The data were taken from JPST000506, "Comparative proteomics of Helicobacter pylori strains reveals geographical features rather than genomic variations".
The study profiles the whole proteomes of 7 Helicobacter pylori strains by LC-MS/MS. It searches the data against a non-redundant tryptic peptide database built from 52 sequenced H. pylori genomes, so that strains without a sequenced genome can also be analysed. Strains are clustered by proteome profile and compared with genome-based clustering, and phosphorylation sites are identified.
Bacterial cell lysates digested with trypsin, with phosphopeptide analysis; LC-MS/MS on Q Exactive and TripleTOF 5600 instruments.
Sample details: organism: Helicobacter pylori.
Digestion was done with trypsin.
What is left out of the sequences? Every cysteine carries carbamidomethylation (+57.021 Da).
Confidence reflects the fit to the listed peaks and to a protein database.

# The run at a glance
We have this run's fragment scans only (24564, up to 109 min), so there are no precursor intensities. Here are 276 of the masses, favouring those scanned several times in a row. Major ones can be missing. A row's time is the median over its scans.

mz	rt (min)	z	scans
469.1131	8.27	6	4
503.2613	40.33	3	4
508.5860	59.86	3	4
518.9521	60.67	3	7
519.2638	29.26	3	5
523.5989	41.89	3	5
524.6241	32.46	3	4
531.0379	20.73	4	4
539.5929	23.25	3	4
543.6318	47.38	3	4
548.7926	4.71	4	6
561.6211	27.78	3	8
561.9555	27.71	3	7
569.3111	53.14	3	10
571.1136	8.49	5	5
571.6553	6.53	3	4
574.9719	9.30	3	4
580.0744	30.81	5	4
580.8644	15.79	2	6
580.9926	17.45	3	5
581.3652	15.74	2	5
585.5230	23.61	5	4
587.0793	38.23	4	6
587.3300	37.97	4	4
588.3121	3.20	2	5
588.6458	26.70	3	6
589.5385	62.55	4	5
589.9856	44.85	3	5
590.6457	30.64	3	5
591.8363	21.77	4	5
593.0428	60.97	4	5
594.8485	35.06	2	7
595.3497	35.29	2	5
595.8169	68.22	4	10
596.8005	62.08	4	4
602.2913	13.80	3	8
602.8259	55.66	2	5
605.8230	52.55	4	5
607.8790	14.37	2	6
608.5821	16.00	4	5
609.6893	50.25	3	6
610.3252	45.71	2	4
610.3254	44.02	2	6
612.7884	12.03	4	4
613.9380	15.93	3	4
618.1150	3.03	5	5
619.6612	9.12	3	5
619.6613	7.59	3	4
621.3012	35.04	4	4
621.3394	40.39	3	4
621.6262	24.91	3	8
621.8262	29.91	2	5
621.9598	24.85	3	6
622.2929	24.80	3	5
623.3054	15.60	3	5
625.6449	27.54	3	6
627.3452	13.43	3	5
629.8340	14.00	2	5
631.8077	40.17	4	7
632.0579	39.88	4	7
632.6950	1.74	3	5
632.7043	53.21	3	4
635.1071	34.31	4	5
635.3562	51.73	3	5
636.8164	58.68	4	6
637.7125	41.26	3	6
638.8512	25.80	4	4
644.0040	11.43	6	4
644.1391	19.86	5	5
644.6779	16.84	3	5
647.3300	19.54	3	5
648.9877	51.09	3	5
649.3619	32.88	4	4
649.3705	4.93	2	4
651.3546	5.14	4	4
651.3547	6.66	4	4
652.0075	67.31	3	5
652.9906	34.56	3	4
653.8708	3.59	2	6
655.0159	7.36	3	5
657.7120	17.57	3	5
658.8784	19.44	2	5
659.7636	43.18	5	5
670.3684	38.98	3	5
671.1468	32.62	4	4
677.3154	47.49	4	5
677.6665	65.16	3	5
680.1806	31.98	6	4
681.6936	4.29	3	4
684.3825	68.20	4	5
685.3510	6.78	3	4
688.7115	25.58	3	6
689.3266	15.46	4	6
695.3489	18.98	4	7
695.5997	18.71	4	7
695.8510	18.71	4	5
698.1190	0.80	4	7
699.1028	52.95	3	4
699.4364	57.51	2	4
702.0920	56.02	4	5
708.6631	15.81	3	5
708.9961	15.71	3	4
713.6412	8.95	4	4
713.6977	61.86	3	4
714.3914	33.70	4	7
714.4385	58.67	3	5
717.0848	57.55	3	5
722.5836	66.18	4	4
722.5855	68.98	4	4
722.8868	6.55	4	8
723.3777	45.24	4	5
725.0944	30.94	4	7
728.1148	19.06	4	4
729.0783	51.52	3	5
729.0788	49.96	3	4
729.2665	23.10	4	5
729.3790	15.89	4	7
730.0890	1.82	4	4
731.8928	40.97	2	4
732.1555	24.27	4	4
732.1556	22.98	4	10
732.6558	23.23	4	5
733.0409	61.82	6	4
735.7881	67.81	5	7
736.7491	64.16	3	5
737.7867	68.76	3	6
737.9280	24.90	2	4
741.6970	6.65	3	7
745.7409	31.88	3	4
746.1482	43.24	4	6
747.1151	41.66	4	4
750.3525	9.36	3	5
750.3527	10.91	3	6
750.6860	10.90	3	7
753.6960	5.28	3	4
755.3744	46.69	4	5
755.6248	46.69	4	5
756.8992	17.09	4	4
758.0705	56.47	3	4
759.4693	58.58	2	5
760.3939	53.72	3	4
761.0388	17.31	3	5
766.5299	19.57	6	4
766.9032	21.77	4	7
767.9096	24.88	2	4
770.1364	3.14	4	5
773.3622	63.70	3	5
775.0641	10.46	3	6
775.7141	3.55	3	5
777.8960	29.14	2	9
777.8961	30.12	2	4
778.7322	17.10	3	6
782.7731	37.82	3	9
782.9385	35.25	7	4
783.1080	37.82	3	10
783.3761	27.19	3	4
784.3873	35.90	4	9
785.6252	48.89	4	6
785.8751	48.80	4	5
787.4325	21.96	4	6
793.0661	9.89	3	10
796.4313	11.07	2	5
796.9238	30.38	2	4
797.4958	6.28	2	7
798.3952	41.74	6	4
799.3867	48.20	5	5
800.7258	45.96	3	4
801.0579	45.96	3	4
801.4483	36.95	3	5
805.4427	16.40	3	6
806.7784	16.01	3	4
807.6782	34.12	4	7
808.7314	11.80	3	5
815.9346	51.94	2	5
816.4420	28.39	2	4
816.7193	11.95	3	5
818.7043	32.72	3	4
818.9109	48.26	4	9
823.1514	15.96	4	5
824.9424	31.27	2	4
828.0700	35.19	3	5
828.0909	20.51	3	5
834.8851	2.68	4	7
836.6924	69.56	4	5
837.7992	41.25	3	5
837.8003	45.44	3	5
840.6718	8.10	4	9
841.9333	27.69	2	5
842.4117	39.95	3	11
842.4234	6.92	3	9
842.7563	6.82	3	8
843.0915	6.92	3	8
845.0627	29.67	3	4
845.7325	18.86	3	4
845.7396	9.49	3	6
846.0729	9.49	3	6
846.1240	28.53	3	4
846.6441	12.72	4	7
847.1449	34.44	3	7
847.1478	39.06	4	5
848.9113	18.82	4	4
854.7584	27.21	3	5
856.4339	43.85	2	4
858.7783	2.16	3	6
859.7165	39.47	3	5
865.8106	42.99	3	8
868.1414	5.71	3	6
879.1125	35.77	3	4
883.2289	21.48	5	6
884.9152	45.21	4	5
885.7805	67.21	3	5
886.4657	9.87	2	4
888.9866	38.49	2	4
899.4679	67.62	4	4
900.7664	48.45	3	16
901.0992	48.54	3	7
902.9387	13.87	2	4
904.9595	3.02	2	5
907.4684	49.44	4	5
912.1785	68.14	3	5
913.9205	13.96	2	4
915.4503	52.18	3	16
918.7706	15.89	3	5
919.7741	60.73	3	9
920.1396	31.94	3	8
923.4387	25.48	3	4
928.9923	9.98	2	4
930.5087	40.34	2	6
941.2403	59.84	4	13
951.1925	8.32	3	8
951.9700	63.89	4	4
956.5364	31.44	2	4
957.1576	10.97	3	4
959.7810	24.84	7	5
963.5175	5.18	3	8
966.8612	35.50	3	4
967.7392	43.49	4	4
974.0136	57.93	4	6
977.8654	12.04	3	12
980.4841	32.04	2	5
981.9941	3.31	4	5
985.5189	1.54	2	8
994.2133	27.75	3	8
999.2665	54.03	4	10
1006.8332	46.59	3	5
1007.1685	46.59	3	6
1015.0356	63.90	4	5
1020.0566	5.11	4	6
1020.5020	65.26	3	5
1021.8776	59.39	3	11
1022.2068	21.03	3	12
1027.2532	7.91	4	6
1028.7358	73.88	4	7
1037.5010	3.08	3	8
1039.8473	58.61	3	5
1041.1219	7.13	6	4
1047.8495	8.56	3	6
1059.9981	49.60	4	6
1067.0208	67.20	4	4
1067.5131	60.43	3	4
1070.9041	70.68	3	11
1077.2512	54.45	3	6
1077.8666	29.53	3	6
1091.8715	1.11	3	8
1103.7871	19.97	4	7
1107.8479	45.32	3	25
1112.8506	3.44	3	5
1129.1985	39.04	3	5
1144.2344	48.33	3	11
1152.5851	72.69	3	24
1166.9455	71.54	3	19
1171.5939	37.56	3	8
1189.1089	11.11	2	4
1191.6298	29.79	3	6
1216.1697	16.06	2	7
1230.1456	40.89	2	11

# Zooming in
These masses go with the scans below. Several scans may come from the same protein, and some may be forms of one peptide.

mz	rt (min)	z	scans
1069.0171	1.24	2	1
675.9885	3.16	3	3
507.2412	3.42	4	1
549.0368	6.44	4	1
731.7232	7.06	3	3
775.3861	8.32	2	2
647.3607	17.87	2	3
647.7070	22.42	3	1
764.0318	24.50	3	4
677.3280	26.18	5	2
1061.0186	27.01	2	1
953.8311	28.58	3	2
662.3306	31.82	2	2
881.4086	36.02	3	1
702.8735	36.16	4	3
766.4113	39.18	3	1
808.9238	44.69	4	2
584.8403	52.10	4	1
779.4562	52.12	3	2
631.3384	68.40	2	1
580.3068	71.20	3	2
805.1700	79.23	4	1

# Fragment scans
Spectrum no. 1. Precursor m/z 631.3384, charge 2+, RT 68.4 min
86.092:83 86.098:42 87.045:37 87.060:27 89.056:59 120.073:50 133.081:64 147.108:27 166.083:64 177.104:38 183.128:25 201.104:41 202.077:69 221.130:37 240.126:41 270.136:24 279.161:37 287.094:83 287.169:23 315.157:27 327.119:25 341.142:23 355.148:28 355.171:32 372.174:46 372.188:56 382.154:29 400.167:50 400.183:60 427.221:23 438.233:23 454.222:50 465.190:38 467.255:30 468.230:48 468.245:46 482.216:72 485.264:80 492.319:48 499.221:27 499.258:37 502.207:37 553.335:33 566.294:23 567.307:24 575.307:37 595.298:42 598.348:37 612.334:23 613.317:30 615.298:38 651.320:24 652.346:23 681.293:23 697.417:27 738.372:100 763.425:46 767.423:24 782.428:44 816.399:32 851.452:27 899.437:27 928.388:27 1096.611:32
Fragment ions: {"y1": 166.08, "y7": 763.43, "b3": 287.09, "b4": 400.18, "b5": 499.26, "b6": 612.33, "b8": 782.43, "b11": 1096.61, "y5-18": 575.31, "b5-17": 482.22, "b6-17": 595.30, "b9-18": 851.45, "imm. L/I": 86.10}
Sequence: DGNLVIGLSNIF (prob. 0.98)
Source protein: Disulfide isomerase (DD776_01610, A0A2T6TDQ8)

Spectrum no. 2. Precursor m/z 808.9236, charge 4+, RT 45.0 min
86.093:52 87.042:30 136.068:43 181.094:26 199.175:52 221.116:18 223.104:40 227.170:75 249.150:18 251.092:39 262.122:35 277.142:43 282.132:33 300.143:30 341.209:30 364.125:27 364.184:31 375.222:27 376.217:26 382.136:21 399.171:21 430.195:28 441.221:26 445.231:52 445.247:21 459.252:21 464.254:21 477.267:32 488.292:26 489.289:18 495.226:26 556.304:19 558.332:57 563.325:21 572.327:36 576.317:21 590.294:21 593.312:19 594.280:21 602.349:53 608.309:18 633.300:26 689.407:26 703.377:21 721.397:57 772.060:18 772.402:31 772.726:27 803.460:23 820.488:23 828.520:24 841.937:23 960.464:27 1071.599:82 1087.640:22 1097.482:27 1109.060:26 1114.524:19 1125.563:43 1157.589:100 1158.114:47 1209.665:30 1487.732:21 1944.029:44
Fragment ions: {"y3": 375.22, "y5": 602.35, "y7": 828.52, "y10": 1071.60, "y15^2": 841.94, "y20^2": 1109.06, "y21^2": 1157.59, "y21^3": 772.06, "b4": 445.25, "b5": 608.31, "b6": 721.40, "b5-18": 590.29, "b6-18": 703.38, "int(SYL)": 364.18, "int(LMSY)": 495.23}
Sequence: LLMSYLVVPTTANFNNVM[+15.9949]HGGELLNLLDK (prob. 0.90)
Source protein: Protein VdlD (vdlD, P0A0Q7)

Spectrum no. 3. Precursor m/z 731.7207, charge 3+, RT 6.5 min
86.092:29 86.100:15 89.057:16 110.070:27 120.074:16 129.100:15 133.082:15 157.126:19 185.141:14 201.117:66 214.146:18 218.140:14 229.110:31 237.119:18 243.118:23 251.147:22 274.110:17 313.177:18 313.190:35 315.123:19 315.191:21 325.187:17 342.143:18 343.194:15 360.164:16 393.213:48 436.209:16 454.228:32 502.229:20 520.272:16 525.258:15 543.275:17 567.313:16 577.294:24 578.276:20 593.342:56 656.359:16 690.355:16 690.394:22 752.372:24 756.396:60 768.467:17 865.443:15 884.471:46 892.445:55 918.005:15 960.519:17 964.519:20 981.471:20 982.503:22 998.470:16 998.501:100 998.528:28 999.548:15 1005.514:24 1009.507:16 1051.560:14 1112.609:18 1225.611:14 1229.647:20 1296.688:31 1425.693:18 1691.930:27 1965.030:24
Fragment ions: {"y5": 520.27, "y6": 577.29, "y9": 892.45, "y10": 1005.51, "y16": 1691.93, "y19": 1965.03, "b3": 360.16, "b5": 502.23, "b7": 752.37, "b9": 964.52, "b10": 1051.56, "b3-18": 342.14, "imm. H": 110.07}
Sequence: DIMAAIHVLSHISDIGSNTAK (prob. 0.95)
Source protein: DNA 3'-5' helicase (HGK51_04425, A0ABD7CCD3)

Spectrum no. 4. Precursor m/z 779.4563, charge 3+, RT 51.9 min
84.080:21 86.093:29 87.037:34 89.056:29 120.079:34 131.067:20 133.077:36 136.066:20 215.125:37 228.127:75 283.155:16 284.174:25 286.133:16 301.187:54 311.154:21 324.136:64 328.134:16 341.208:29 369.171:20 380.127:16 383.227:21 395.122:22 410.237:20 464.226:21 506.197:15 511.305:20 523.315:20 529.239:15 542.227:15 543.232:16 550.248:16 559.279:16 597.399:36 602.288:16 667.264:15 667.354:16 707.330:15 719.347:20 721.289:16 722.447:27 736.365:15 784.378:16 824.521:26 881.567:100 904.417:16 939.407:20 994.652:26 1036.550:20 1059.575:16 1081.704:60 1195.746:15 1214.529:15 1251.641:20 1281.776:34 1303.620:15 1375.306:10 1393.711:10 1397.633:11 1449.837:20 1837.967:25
Fragment ions: {"y5": 597.40, "y7": 824.52, "y8": 881.57, "y9": 994.65, "y12": 1281.78, "b5-18": 523.32, "imm. L/I": 86.09}
Sequence: INLLSLSDAQSLSLGINPVLLR (prob. 0.60)
Source protein: Probable iron chelatin transport system permease protein HP_0889 (HP_0889, O05731) (or a close relative), if the peptide is right

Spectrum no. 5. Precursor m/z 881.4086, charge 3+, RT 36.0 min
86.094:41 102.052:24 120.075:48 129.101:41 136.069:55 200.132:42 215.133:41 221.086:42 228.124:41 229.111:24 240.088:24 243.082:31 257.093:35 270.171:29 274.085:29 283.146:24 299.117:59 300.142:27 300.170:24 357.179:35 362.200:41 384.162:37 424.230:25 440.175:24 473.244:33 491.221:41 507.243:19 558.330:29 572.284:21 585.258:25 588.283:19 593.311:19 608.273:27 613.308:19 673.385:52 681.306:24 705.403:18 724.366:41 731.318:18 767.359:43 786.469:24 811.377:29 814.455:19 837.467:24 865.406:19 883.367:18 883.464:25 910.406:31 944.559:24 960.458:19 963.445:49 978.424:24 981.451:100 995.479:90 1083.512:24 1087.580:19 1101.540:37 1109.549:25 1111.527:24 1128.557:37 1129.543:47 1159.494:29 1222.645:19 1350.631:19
Fragment ions: {"y3": 362.20, "y6": 767.36, "y8": 995.48, "b8": 910.41, "b9": 981.45, "b9^2": 491.22, "y1-18": 129.10, "y4-18": 473.24, "y8-17": 978.42, "b9-18": 963.45, "int(ENI)": 357.18, "imm. L/I": 86.09}
Sequence: NPEHTPYAAFYENILDEFENTK (prob. 0.60)
Source protein: DNA 3'-5' helicase (HGK51_04425, A0ABD7CCD3), if the peptide is right

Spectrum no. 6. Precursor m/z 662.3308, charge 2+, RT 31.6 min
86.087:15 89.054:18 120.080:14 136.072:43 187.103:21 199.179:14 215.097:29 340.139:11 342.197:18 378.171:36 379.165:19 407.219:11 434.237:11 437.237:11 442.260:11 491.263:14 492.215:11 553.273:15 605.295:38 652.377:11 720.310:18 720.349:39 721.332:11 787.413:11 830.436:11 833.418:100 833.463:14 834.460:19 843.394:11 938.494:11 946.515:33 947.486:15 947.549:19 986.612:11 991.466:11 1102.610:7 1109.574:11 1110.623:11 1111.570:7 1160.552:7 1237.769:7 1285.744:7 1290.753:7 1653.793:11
Fragment ions: {"y4": 492.22, "y6": 720.35, "y7": 833.42, "y8": 946.52, "y9": 1109.57, "b3": 378.17}
Sequence: DVYIIDLMEGR (prob. 0.90)
Source protein: DNA 3'-5' helicase (HGK51_04425, A0ABD7CCD3)

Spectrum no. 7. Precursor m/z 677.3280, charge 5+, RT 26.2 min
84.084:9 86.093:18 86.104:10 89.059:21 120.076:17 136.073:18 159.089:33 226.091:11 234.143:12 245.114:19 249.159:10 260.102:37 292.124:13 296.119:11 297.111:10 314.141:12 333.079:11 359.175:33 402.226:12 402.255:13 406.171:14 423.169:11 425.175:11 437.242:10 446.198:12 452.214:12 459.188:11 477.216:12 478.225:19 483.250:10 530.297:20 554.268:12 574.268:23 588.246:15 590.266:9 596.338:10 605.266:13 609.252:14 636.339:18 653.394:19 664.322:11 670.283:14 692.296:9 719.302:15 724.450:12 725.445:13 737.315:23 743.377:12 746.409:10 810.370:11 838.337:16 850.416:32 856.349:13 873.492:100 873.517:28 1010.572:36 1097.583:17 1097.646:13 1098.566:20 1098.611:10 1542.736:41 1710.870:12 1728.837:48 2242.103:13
Fragment ions: {"y5": 530.30, "y8": 873.49, "y9": 1010.57, "y10": 1097.58, "y13^2": 743.38, "y14": 1542.74, "y15": 1728.84, "y20": 2242.10, "b2": 260.10, "b3": 359.18, "b4": 446.20, "b5": 574.27, "b6": 737.32, "b7": 850.42, "int(YQN)": 406.17, "imm. W": 159.09}
Sequence: MQVSQYLYQNAQSIWGDCISHPFVQGIGR (prob. 0.85); alternatively MQVSQYLYKNAQSIWGDCISHPFVQGIGR (prob. 0.15)
The evidence is split between these peptides.
Source protein: a variant or close relative of Thiaminase II (tenA, A0A3N5D8P6)

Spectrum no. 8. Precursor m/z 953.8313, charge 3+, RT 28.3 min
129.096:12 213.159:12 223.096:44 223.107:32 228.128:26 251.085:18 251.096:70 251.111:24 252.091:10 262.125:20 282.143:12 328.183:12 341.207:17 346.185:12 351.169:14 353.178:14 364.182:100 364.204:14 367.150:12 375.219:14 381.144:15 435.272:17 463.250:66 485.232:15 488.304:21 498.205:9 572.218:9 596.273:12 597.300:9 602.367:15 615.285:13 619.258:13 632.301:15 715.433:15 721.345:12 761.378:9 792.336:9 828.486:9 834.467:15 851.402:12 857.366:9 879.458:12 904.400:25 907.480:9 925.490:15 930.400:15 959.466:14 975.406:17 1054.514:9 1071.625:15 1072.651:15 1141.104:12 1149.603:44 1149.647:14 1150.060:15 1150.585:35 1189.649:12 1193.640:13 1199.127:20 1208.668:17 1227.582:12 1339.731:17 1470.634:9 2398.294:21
Fragment ions: {"y3": 375.22, "y4": 488.30, "y6": 715.43, "y10": 1071.63, "y11": 1208.67, "y16^2": 907.48, "y21^2": 1149.60, "y22^2": 1199.13, "b3": 364.18, "b4": 463.25, "b11": 1193.64, "a2": 223.11, "int(PTTANF)": 632.30}
Sequence: SYLVVPTTANFNNVMHGGELLNLLDK (prob. 0.90)
Source protein: Protein VdlD (vdlD, P0A0Q7)

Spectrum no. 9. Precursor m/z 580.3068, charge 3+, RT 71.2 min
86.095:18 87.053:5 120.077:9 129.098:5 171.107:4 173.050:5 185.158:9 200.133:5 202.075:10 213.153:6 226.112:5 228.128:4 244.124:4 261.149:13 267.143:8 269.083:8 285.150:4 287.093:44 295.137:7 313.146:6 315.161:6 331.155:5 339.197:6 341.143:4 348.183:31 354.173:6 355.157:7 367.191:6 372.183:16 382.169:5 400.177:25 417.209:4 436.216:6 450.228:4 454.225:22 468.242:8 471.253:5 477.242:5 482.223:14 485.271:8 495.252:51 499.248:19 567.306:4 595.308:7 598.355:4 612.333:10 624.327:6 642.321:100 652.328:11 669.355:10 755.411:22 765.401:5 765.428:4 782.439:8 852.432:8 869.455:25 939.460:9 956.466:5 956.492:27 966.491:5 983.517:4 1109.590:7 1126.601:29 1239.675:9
Fragment ions: {"y3": 348.18, "y4": 495.25, "y5": 642.32, "y6": 755.41, "y7": 869.46, "y8": 956.49, "y10": 1126.60, "y11": 1239.68, "b3": 287.09, "b4": 400.18, "b5": 499.25, "b6": 612.33, "b7": 669.36, "b8": 782.44, "b10": 983.52, "y3-17": 331.16, "y4-18": 477.24, "y8-17": 939.46, "b3-18": 269.08, "b4-18": 382.17, "b5-17": 482.22, "b6-17": 595.31, "b7-17": 652.33, "b8-17": 765.40, "b9-17": 852.43, "b10-17": 966.49, "a5": 471.25, "imm. L/I": 86.10}
Sequence: DGNLVIGLSNIFFSNK with an M+1 precursor (prob. 0.90)
Source protein: Disulfide isomerase (DD776_01610, A0A2T6TDQ8)

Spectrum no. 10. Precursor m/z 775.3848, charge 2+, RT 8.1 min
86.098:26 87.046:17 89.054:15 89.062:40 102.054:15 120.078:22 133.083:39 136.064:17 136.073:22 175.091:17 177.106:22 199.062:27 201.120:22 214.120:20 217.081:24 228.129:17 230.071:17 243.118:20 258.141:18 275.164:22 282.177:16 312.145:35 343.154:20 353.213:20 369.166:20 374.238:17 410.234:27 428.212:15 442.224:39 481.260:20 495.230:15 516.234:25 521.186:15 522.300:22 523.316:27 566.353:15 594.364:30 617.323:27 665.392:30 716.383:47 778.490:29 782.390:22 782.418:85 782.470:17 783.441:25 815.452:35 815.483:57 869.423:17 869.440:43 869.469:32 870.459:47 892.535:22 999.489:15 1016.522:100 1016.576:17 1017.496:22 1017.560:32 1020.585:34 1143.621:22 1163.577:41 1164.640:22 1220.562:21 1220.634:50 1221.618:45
Fragment ions: {"y4": 522.30, "y6": 782.42, "y7": 869.44, "y8": 1016.52, "y9": 1163.58, "y10": 1220.63, "b2": 217.08, "y8-17": 999.49, "b5-18": 516.23, "a1": 102.05, "imm. L/I": 86.10, "imm. F": 120.08, "imm. Y": 136.07}
Sequence: ESLGFFSPYFSLR (prob. 0.99)
Source protein: Uncharacterized protein (F7218_07385, A0A7K1P208)
Looks chimeric with: APLAQIAINAGYDGGVVVNEVQK, 3+, precursor 776.08. Ions: b3 282.18, y3 374.24, y5 617.32, b7 665.39, b11 1020.59

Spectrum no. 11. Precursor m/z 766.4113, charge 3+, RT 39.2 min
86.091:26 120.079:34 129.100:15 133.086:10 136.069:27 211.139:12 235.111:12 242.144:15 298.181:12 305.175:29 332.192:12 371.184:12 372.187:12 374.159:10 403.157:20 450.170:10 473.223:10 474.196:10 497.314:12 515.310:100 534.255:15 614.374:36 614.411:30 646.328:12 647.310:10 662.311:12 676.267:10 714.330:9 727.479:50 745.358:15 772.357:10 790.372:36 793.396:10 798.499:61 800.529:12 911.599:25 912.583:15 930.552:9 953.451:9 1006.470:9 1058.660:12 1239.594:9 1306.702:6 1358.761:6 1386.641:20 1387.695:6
Fragment ions: {"y5": 515.31, "y7": 727.48, "y8": 798.50, "y9": 911.60, "y10": 1058.66, "b4": 534.26, "b5": 662.31, "b6": 790.37, "b7": 953.45, "b11": 1386.64, "y5-18": 497.31, "b6-18": 772.36, "b8-18": 1006.47, "imm. F": 120.08}
Sequence: LQEYQQYASQFLALVPLSAK (prob. 0.90)
Source protein: GTPase Era (era, A0A7K1P1T8)

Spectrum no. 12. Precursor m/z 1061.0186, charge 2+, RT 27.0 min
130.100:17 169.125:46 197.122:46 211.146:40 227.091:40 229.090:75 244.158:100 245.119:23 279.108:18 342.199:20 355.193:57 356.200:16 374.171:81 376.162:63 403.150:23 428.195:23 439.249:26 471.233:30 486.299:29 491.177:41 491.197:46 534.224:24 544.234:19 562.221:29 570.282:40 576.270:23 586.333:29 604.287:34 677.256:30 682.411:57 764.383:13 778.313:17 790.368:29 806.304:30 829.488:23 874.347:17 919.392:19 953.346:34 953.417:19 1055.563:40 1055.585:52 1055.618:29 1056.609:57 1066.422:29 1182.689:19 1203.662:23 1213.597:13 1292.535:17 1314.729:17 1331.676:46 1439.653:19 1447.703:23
Fragment ions: {"y4": 486.30, "y6": 682.41, "y7": 829.49, "y9": 1055.59, "y11": 1331.68, "b2": 211.15, "b5": 604.29, "b8": 919.39, "b11": 1292.54, "b12": 1439.65, "y3-18": 355.19, "int(PMFD)": 491.20}
Sequence: LPMFDADEFPEFPVIEPK (prob. 0.85)
Source protein: a variant or close relative of Beta sliding clamp (dnaN, O25242)

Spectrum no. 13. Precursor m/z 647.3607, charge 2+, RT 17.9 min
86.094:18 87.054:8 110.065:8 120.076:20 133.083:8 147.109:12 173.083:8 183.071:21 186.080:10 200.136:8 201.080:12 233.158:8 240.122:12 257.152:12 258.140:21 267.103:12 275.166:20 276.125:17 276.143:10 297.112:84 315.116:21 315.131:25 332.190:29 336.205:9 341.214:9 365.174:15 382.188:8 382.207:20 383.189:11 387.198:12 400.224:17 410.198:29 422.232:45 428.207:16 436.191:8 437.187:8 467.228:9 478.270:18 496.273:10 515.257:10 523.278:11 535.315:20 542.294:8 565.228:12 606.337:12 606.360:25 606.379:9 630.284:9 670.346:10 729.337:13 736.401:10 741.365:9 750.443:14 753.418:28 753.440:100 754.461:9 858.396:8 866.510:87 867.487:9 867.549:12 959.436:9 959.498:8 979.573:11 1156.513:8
Fragment ions: {"y1": 147.11, "y2": 275.17, "y3": 422.23, "y4": 535.32, "y5": 606.36, "y6": 753.44, "y7": 866.51, "y8": 979.57, "b3": 315.13, "b4": 428.21, "y2-17": 258.14, "y6-17": 736.40, "b2-18": 183.07, "b3-18": 297.11, "b4-18": 410.20, "b5-18": 523.28, "b6-18": 670.35, "int(NLL)": 341.21, "imm. L/I": 86.09, "imm. N": 87.05}
Sequence: EANLLFAIFQK (prob. 0.99)
Source protein: Replication initiation protein (DD776_08300, A0A496J8F4)

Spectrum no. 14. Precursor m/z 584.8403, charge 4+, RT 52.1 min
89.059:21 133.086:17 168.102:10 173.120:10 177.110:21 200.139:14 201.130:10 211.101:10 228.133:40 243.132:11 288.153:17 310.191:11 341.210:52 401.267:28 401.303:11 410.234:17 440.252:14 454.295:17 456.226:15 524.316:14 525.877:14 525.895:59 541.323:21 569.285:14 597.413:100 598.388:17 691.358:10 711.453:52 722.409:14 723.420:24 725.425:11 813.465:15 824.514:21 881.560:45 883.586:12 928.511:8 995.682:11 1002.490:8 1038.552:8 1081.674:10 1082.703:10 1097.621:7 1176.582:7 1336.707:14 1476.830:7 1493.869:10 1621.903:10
Fragment ions: {"y5": 597.41, "y6": 711.45, "y8": 881.56, "y10": 1081.67, "b2": 228.13, "b4": 454.30, "b5-17": 524.32, "b10-17": 1038.55, "a2": 200.14}
Sequence: INLLSLSDAQSLSLGINPVLLR (prob. 0.90)
Source protein: Probable iron chelatin transport system permease protein HP_0889 (HP_0889, O05731) (or a close relative)

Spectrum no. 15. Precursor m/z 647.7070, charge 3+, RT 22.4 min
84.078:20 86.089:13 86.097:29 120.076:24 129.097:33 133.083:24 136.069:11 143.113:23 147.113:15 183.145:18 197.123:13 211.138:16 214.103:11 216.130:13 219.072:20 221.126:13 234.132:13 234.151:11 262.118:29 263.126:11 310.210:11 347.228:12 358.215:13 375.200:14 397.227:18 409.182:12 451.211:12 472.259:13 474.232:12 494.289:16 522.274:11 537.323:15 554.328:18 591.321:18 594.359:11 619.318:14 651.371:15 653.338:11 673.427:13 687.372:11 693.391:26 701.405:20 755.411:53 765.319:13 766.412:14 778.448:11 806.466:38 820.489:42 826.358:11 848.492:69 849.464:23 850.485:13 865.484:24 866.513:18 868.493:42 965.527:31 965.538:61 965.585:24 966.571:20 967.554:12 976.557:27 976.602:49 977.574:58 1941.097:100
Fragment ions: {"y1": 147.11, "y3": 347.23, "y4": 494.29, "y6": 755.41, "y7": 868.49, "y8": 965.54, "b6": 701.41, "b7": 848.49, "b8": 976.56, "b9^2": 537.32, "y2-18": 216.13, "y5-17": 591.32, "y7-18": 850.49, "p": 1941.10, "int(PLF)": 358.22, "int(LFN)": 375.20, "int(LFNF)": 522.27, "imm. L/I": 86.10}
Sequence: GLLNRFFKPLFNFISK (prob. 0.99)
Source protein: Nickel/cobalt efflux system (HG562_02085, A0A1Q2QDZ8)

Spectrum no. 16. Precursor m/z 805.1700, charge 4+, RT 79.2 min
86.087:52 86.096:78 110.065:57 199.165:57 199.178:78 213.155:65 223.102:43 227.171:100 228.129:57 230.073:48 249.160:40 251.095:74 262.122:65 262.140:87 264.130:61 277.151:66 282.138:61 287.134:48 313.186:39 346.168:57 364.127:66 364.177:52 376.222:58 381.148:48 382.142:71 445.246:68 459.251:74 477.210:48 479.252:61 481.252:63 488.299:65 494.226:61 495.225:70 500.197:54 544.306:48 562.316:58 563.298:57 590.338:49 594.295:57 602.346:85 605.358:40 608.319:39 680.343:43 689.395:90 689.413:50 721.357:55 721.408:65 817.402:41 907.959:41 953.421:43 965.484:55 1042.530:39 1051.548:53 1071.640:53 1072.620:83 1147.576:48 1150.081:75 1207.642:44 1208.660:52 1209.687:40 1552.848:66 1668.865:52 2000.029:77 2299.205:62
Fragment ions: {"y2": 262.14, "y4": 488.30, "y5": 602.35, "y11": 1208.66, "y16^2": 907.96, "y18": 2000.03, "y21^2": 1150.08, "b4": 445.25, "b5": 608.32, "b6": 721.41, "y19-17^2": 1042.53, "a2": 199.18, "int(TAN)": 287.13, "int(YLV)": 376.22, "int(HGGE)": 381.15, "int(MSY)": 382.14, "int(LMSY)": 495.23, "imm. L/I": 86.10}
Sequence: LLMSYLVVPTTANFNN[+0.9840]VMHGGELLNLLDK (prob. 0.40); alternatively LLMSYLVVPTTANFN[+0.9840]NVMHGGELLNLLDK (prob. 0.40)
These differ only in where the modification sits.
Source protein: Protein VdlD (vdlD, P0A0Q7), if the peptide is right

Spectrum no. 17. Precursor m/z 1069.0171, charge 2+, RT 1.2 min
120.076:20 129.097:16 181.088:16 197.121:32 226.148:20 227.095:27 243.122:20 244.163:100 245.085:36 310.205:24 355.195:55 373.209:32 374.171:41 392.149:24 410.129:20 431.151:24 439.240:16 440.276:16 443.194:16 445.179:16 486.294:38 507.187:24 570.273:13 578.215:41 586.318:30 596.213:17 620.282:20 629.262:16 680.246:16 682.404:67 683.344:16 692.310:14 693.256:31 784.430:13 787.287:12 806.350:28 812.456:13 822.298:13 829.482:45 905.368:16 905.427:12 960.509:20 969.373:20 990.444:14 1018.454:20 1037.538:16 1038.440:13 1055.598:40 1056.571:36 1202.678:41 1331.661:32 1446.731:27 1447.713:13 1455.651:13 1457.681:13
Relative to scan 12, this peptide measures about 16.00 Da heavier. Shared peaks include that scan's y4, y6, y7 and y9. Moved by the same mass: scan 12's b5 to 620.28.
Fragment ions: {"y2": 244.16, "y3": 373.21, "y4": 486.29, "y6": 682.40, "y7": 829.48, "y9": 1055.60, "y12": 1446.73, "b5": 620.28, "b7": 806.35, "y3-18": 355.20, "y7-17": 812.46, "b9-64": 1018.45, "int(EFP)": 374.17, "int(DEF)": 392.15, "int(PM[+15.9949]FDAD)": 693.26}
Sequence: LPM[+15.9949]FDADEFPEFPVIEPK (prob. 0.99)
Source protein: a variant or close relative of Beta sliding clamp (dnaN, O25242)

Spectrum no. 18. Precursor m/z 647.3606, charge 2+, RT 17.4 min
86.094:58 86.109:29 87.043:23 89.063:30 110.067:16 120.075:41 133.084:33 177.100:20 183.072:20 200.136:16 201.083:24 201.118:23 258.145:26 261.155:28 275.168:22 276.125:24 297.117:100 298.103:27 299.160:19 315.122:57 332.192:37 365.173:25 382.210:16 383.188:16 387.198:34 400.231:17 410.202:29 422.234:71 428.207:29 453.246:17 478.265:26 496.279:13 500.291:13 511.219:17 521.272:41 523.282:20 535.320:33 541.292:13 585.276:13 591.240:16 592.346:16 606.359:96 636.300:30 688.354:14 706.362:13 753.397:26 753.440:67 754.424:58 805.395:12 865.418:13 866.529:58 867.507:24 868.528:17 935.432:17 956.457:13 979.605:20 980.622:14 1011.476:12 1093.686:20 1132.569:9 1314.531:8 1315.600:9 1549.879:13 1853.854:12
The same precursor as scan 13. Recurring here: scan 13's b3, b4, y2, y3, y4, y5, y6 and y7.
Fragment ions: {"y2": 275.17, "y3": 422.23, "y4": 535.32, "y5": 606.36, "y6": 753.44, "y7": 866.53, "y8": 979.61, "b2": 201.08, "b3": 315.12, "b4": 428.21, "b5": 541.29, "b6": 688.35, "y2-17": 258.15, "b2-18": 183.07, "b3-18": 297.12, "b3-17": 298.10, "b4-18": 410.20, "b5-18": 523.28, "int(LFA)": 332.19, "imm. L/I": 86.09}
Sequence: EANLLFAIFQK (prob. 0.99)
Source protein: Replication initiation protein (DD776_08300, A0A496J8F4)

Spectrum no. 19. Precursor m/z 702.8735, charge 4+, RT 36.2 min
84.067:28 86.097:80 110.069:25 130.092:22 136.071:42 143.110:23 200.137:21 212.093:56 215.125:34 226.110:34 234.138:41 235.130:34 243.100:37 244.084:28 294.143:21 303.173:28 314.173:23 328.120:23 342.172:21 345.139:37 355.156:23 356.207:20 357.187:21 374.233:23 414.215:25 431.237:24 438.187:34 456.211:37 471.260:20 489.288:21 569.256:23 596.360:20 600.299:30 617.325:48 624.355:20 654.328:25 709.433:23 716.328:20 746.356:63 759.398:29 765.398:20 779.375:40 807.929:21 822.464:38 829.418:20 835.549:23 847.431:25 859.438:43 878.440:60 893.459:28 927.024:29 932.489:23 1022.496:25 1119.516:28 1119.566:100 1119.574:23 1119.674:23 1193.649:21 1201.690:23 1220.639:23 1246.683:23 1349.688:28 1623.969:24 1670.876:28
Fragment ions: {"y3": 303.17, "y4": 431.24, "y5": 617.33, "y6": 746.36, "y7": 859.44, "y8": 1022.50, "y9": 1119.57, "b7": 709.43, "y4-17": 414.22, "y5-17": 600.30, "y13-17^2": 779.38, "int(ALE)": 314.17, "int(PQET)": 456.21, "int(PQETPY)": 716.33, "imm. L/I": 86.10}
Sequence: LAQSPLVALEIVPQETPYLEWQGAR (prob. 0.90)
Source protein: Periplasmic protein (HGK51_03995, A0ABD7CCL4)

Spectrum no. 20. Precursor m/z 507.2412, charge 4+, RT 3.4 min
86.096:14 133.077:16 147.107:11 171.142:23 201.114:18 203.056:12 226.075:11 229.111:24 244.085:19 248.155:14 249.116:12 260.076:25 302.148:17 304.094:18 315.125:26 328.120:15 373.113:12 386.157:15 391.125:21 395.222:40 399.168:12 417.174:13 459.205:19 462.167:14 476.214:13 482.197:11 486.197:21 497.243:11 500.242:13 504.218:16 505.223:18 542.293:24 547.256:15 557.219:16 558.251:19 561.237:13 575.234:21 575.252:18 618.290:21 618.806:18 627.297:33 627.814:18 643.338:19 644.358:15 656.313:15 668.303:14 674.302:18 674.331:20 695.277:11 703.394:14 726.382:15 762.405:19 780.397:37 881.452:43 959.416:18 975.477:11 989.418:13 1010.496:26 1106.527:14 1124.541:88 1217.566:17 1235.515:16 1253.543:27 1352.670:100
Fragment ions: {"y3": 395.22, "y4": 542.29, "y5": 643.34, "y6": 780.40, "y7": 881.45, "y8": 1010.50, "y9": 1124.54, "y10^2": 627.30, "y11": 1352.67, "b4": 391.13, "b5": 504.22, "b6": 575.25, "y6-18": 762.41, "y8-17^2": 497.24, "y9-18": 1106.53, "y10-18^2": 618.29, "y11-17^2": 668.30, "b4-18": 373.11, "b5-18": 486.20, "b7-18": 656.31, "a6": 547.26, "int(DGM)": 304.09, "int(NETH)": 482.20, "imm. L/I": 86.10}
Sequence: SDGMLAVVENETHTFFTK (prob. 0.99)
Source protein: a variant or close relative of Beta sliding clamp (dnaN, O25242)

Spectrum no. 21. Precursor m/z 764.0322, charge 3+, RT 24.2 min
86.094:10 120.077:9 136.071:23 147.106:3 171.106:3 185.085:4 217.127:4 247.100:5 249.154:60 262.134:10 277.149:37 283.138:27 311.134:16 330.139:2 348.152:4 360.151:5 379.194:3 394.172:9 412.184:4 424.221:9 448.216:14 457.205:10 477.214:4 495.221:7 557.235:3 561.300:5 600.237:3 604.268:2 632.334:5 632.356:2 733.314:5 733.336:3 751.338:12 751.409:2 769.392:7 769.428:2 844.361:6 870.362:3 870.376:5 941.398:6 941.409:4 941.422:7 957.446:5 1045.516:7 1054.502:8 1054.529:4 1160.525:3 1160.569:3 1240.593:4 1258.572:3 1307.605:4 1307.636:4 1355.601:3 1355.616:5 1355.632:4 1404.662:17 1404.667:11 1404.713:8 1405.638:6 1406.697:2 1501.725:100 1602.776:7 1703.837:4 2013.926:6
Fragment ions: {"y2": 262.13, "y3": 448.22, "y4": 561.30, "y5": 632.33, "y6": 769.39, "y8": 1045.52, "y9": 1160.53, "y10": 1307.61, "y11": 1404.66, "y12": 1501.73, "y13": 1602.78, "y14": 1703.84, "y16": 2013.93, "b2": 277.15, "b3": 424.22, "a2": 249.15, "int(PFD)": 360.15, "int(FYT-18)": 394.17, "int(FYT)": 412.18, "int(PPFD)": 457.21, "int(PPFDFE)": 733.31, "imm. L/I": 86.09, "imm. F": 120.08}
Sequence: IYFYTTPPFDFEHALWDK (prob. 0.99)
Source protein: NYN domain-containing protein (F7218_07025, A0A0L0PCN7)

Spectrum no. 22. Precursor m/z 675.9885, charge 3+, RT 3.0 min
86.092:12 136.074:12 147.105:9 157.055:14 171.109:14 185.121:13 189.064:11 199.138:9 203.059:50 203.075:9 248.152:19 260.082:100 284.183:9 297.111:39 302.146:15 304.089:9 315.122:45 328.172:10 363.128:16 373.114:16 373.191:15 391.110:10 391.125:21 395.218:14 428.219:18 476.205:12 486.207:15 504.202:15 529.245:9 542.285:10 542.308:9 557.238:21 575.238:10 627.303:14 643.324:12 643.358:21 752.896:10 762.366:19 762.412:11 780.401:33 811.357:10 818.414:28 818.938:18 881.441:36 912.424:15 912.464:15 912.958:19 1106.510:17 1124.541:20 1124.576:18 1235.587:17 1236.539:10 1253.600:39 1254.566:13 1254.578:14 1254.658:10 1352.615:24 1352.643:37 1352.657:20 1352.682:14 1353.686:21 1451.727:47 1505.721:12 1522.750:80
Same neutral mass as scan 20, at another charge and at about the same time. Recurring here: scan 20's b4, b6, y6, y7, y9, y10^2 and y11.
Fragment ions: {"y4": 542.31, "y6": 780.40, "y7": 881.44, "y9": 1124.54, "y10": 1253.60, "y10^2": 627.30, "y11": 1352.64, "y12": 1451.73, "y13": 1522.75, "y14^2": 818.41, "y16^2": 912.46, "b4": 391.13, "b5": 504.20, "b6": 575.24, "y9-18": 1106.51, "y10-18": 1235.59, "y10-17": 1236.54, "y13-17": 1505.72, "b4-18": 373.11, "b5-18": 486.21, "b6-18": 557.24, "int(GMLA)": 373.19, "y16^2 isotope": 912.96}
Sequence: SDGMLAVVENETHTFFTK (prob. 0.99)
Source protein: a variant or close relative of Beta sliding clamp (dnaN, O25242)

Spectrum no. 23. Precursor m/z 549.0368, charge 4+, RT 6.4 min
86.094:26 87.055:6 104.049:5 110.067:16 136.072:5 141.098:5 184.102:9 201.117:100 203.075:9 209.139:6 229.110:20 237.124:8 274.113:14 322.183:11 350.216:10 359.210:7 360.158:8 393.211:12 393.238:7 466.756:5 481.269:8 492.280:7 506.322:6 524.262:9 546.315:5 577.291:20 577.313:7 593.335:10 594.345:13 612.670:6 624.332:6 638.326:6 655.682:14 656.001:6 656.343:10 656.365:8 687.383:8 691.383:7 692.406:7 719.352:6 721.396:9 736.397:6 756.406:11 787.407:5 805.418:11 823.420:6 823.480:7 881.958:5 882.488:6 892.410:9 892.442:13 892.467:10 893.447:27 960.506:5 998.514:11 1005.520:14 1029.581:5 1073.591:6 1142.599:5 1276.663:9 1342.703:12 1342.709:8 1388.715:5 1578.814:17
Same neutral mass as scan 3, at another charge and at about the same time. The peaks in common include that scan's b3, y6, y9 and y10.
Fragment ions: {"y6": 577.29, "y8": 805.42, "y9": 892.44, "y10": 1005.52, "y11": 1142.60, "y13": 1342.70, "y14^2": 721.40, "y14^3": 481.27, "y15": 1578.81, "y19^3": 655.68, "b3": 360.16, "b13": 1388.72, "y8-18": 787.41, "imm. L/I": 86.09, "imm. N": 87.06}
Sequence: DIMAAIHVLSHISDIGSNTAK (prob. 0.99)
Source protein: DNA 3'-5' helicase (HGK51_04425, A0ABD7CCD3)

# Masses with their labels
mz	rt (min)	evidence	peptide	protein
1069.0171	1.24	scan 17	LPM[+15.9949]FDADEFPEFPVIEPK	a variant or close relative of dnaN
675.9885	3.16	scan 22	SDGMLAVVENETHTFFTK	a variant or close relative of dnaN
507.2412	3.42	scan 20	SDGMLAVVENETHTFFTK	a variant or close relative of dnaN
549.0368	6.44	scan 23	DIMAAIHVLSHISDIGSNTAK	DNA 3'-5' helicase (A0ABD7CCD3)
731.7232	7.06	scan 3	DIMAAIHVLSHISDIGSNTAK	DNA 3'-5' helicase (A0ABD7CCD3)
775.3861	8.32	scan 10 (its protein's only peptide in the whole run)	ESLGFFSPYFSLR	Uncharacterized protein (A0A7K1P208) (rests on one peptide)
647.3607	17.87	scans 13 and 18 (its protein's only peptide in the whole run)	EANLLFAIFQK	Replication initiation protein (A0A496J8F4) (rests on one peptide)
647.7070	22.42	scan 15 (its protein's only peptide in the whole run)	GLLNRFFKPLFNFISK	Nickel/cobalt efflux system (A0A1Q2QDZ8) (rests on one peptide)
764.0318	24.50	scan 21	IYFYTTPPFDFEHALWDK	NYN domain-containing protein (A0A0L0PCN7)
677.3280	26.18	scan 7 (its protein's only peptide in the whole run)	MQVSQYLYQNAQSIWGDCISHPFVQGIGR	a variant or close relative of tenA (rests on one peptide)
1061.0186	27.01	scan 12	LPMFDADEFPEFPVIEPK	a variant or close relative of dnaN
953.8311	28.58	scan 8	SYLVVPTTANFNNVMHGGELLNLLDK	vdlD
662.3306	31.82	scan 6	DVYIIDLMEGR	DNA 3'-5' helicase (A0ABD7CCD3)
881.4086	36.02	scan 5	NPEHTPYAAFYENILDEFENTK (uncertain)	DNA 3'-5' helicase (A0ABD7CCD3), if the peptide is right
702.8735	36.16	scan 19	LAQSPLVALEIVPQETPYLEWQGAR	Periplasmic protein (A0ABD7CCL4)
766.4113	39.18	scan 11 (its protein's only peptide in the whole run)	LQEYQQYASQFLALVPLSAK	era (rests on one peptide)
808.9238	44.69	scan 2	LLMSYLVVPTTANFNNVM[+15.9949]HGGELLNLLDK	vdlD
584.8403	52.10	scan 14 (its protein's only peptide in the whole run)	INLLSLSDAQSLSLGINPVLLR	HP_0889 (or a close relative) (rests on one peptide)
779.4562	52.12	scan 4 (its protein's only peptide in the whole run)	INLLSLSDAQSLSLGINPVLLR (uncertain)	HP_0889 (or a close relative), if the peptide is right (rests on one peptide)
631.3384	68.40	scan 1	DGNLVIGLSNIF	Disulfide isomerase (A0A2T6TDQ8)
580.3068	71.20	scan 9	DGNLVIGLSNIFFSNK with an M+1 precursor	Disulfide isomerase (A0A2T6TDQ8)
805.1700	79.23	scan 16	LLMSYLVVPTTANFNN[+0.9840]VMHGGELLNLLDK (only a guess)	vdlD, if the peptide is right

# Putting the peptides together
- Scans 1 and 9: 2 peptides of Disulfide isomerase (DD776_01610, A0A2T6TDQ8). These scans cover residues 82-97 of its 265 residues.
- Scans 2 and 8: 2 peptides of Protein VdlD (vdlD, P0A0Q7). These scans cover residues 24-52 of its 174 residues. Scan 16 may belong here too.
- Scans 3, 6 and 23: 2 peptides of DNA 3'-5' helicase (HGK51_04425, A0ABD7CCD3). These scans cover residues 390-410 and 600-610 of its 676 residues. Scan 5 may belong here too.
- Scans 12, 17, 20 and 22: 2 peptides of Beta sliding clamp (dnaN, O25242) or of its close relatives.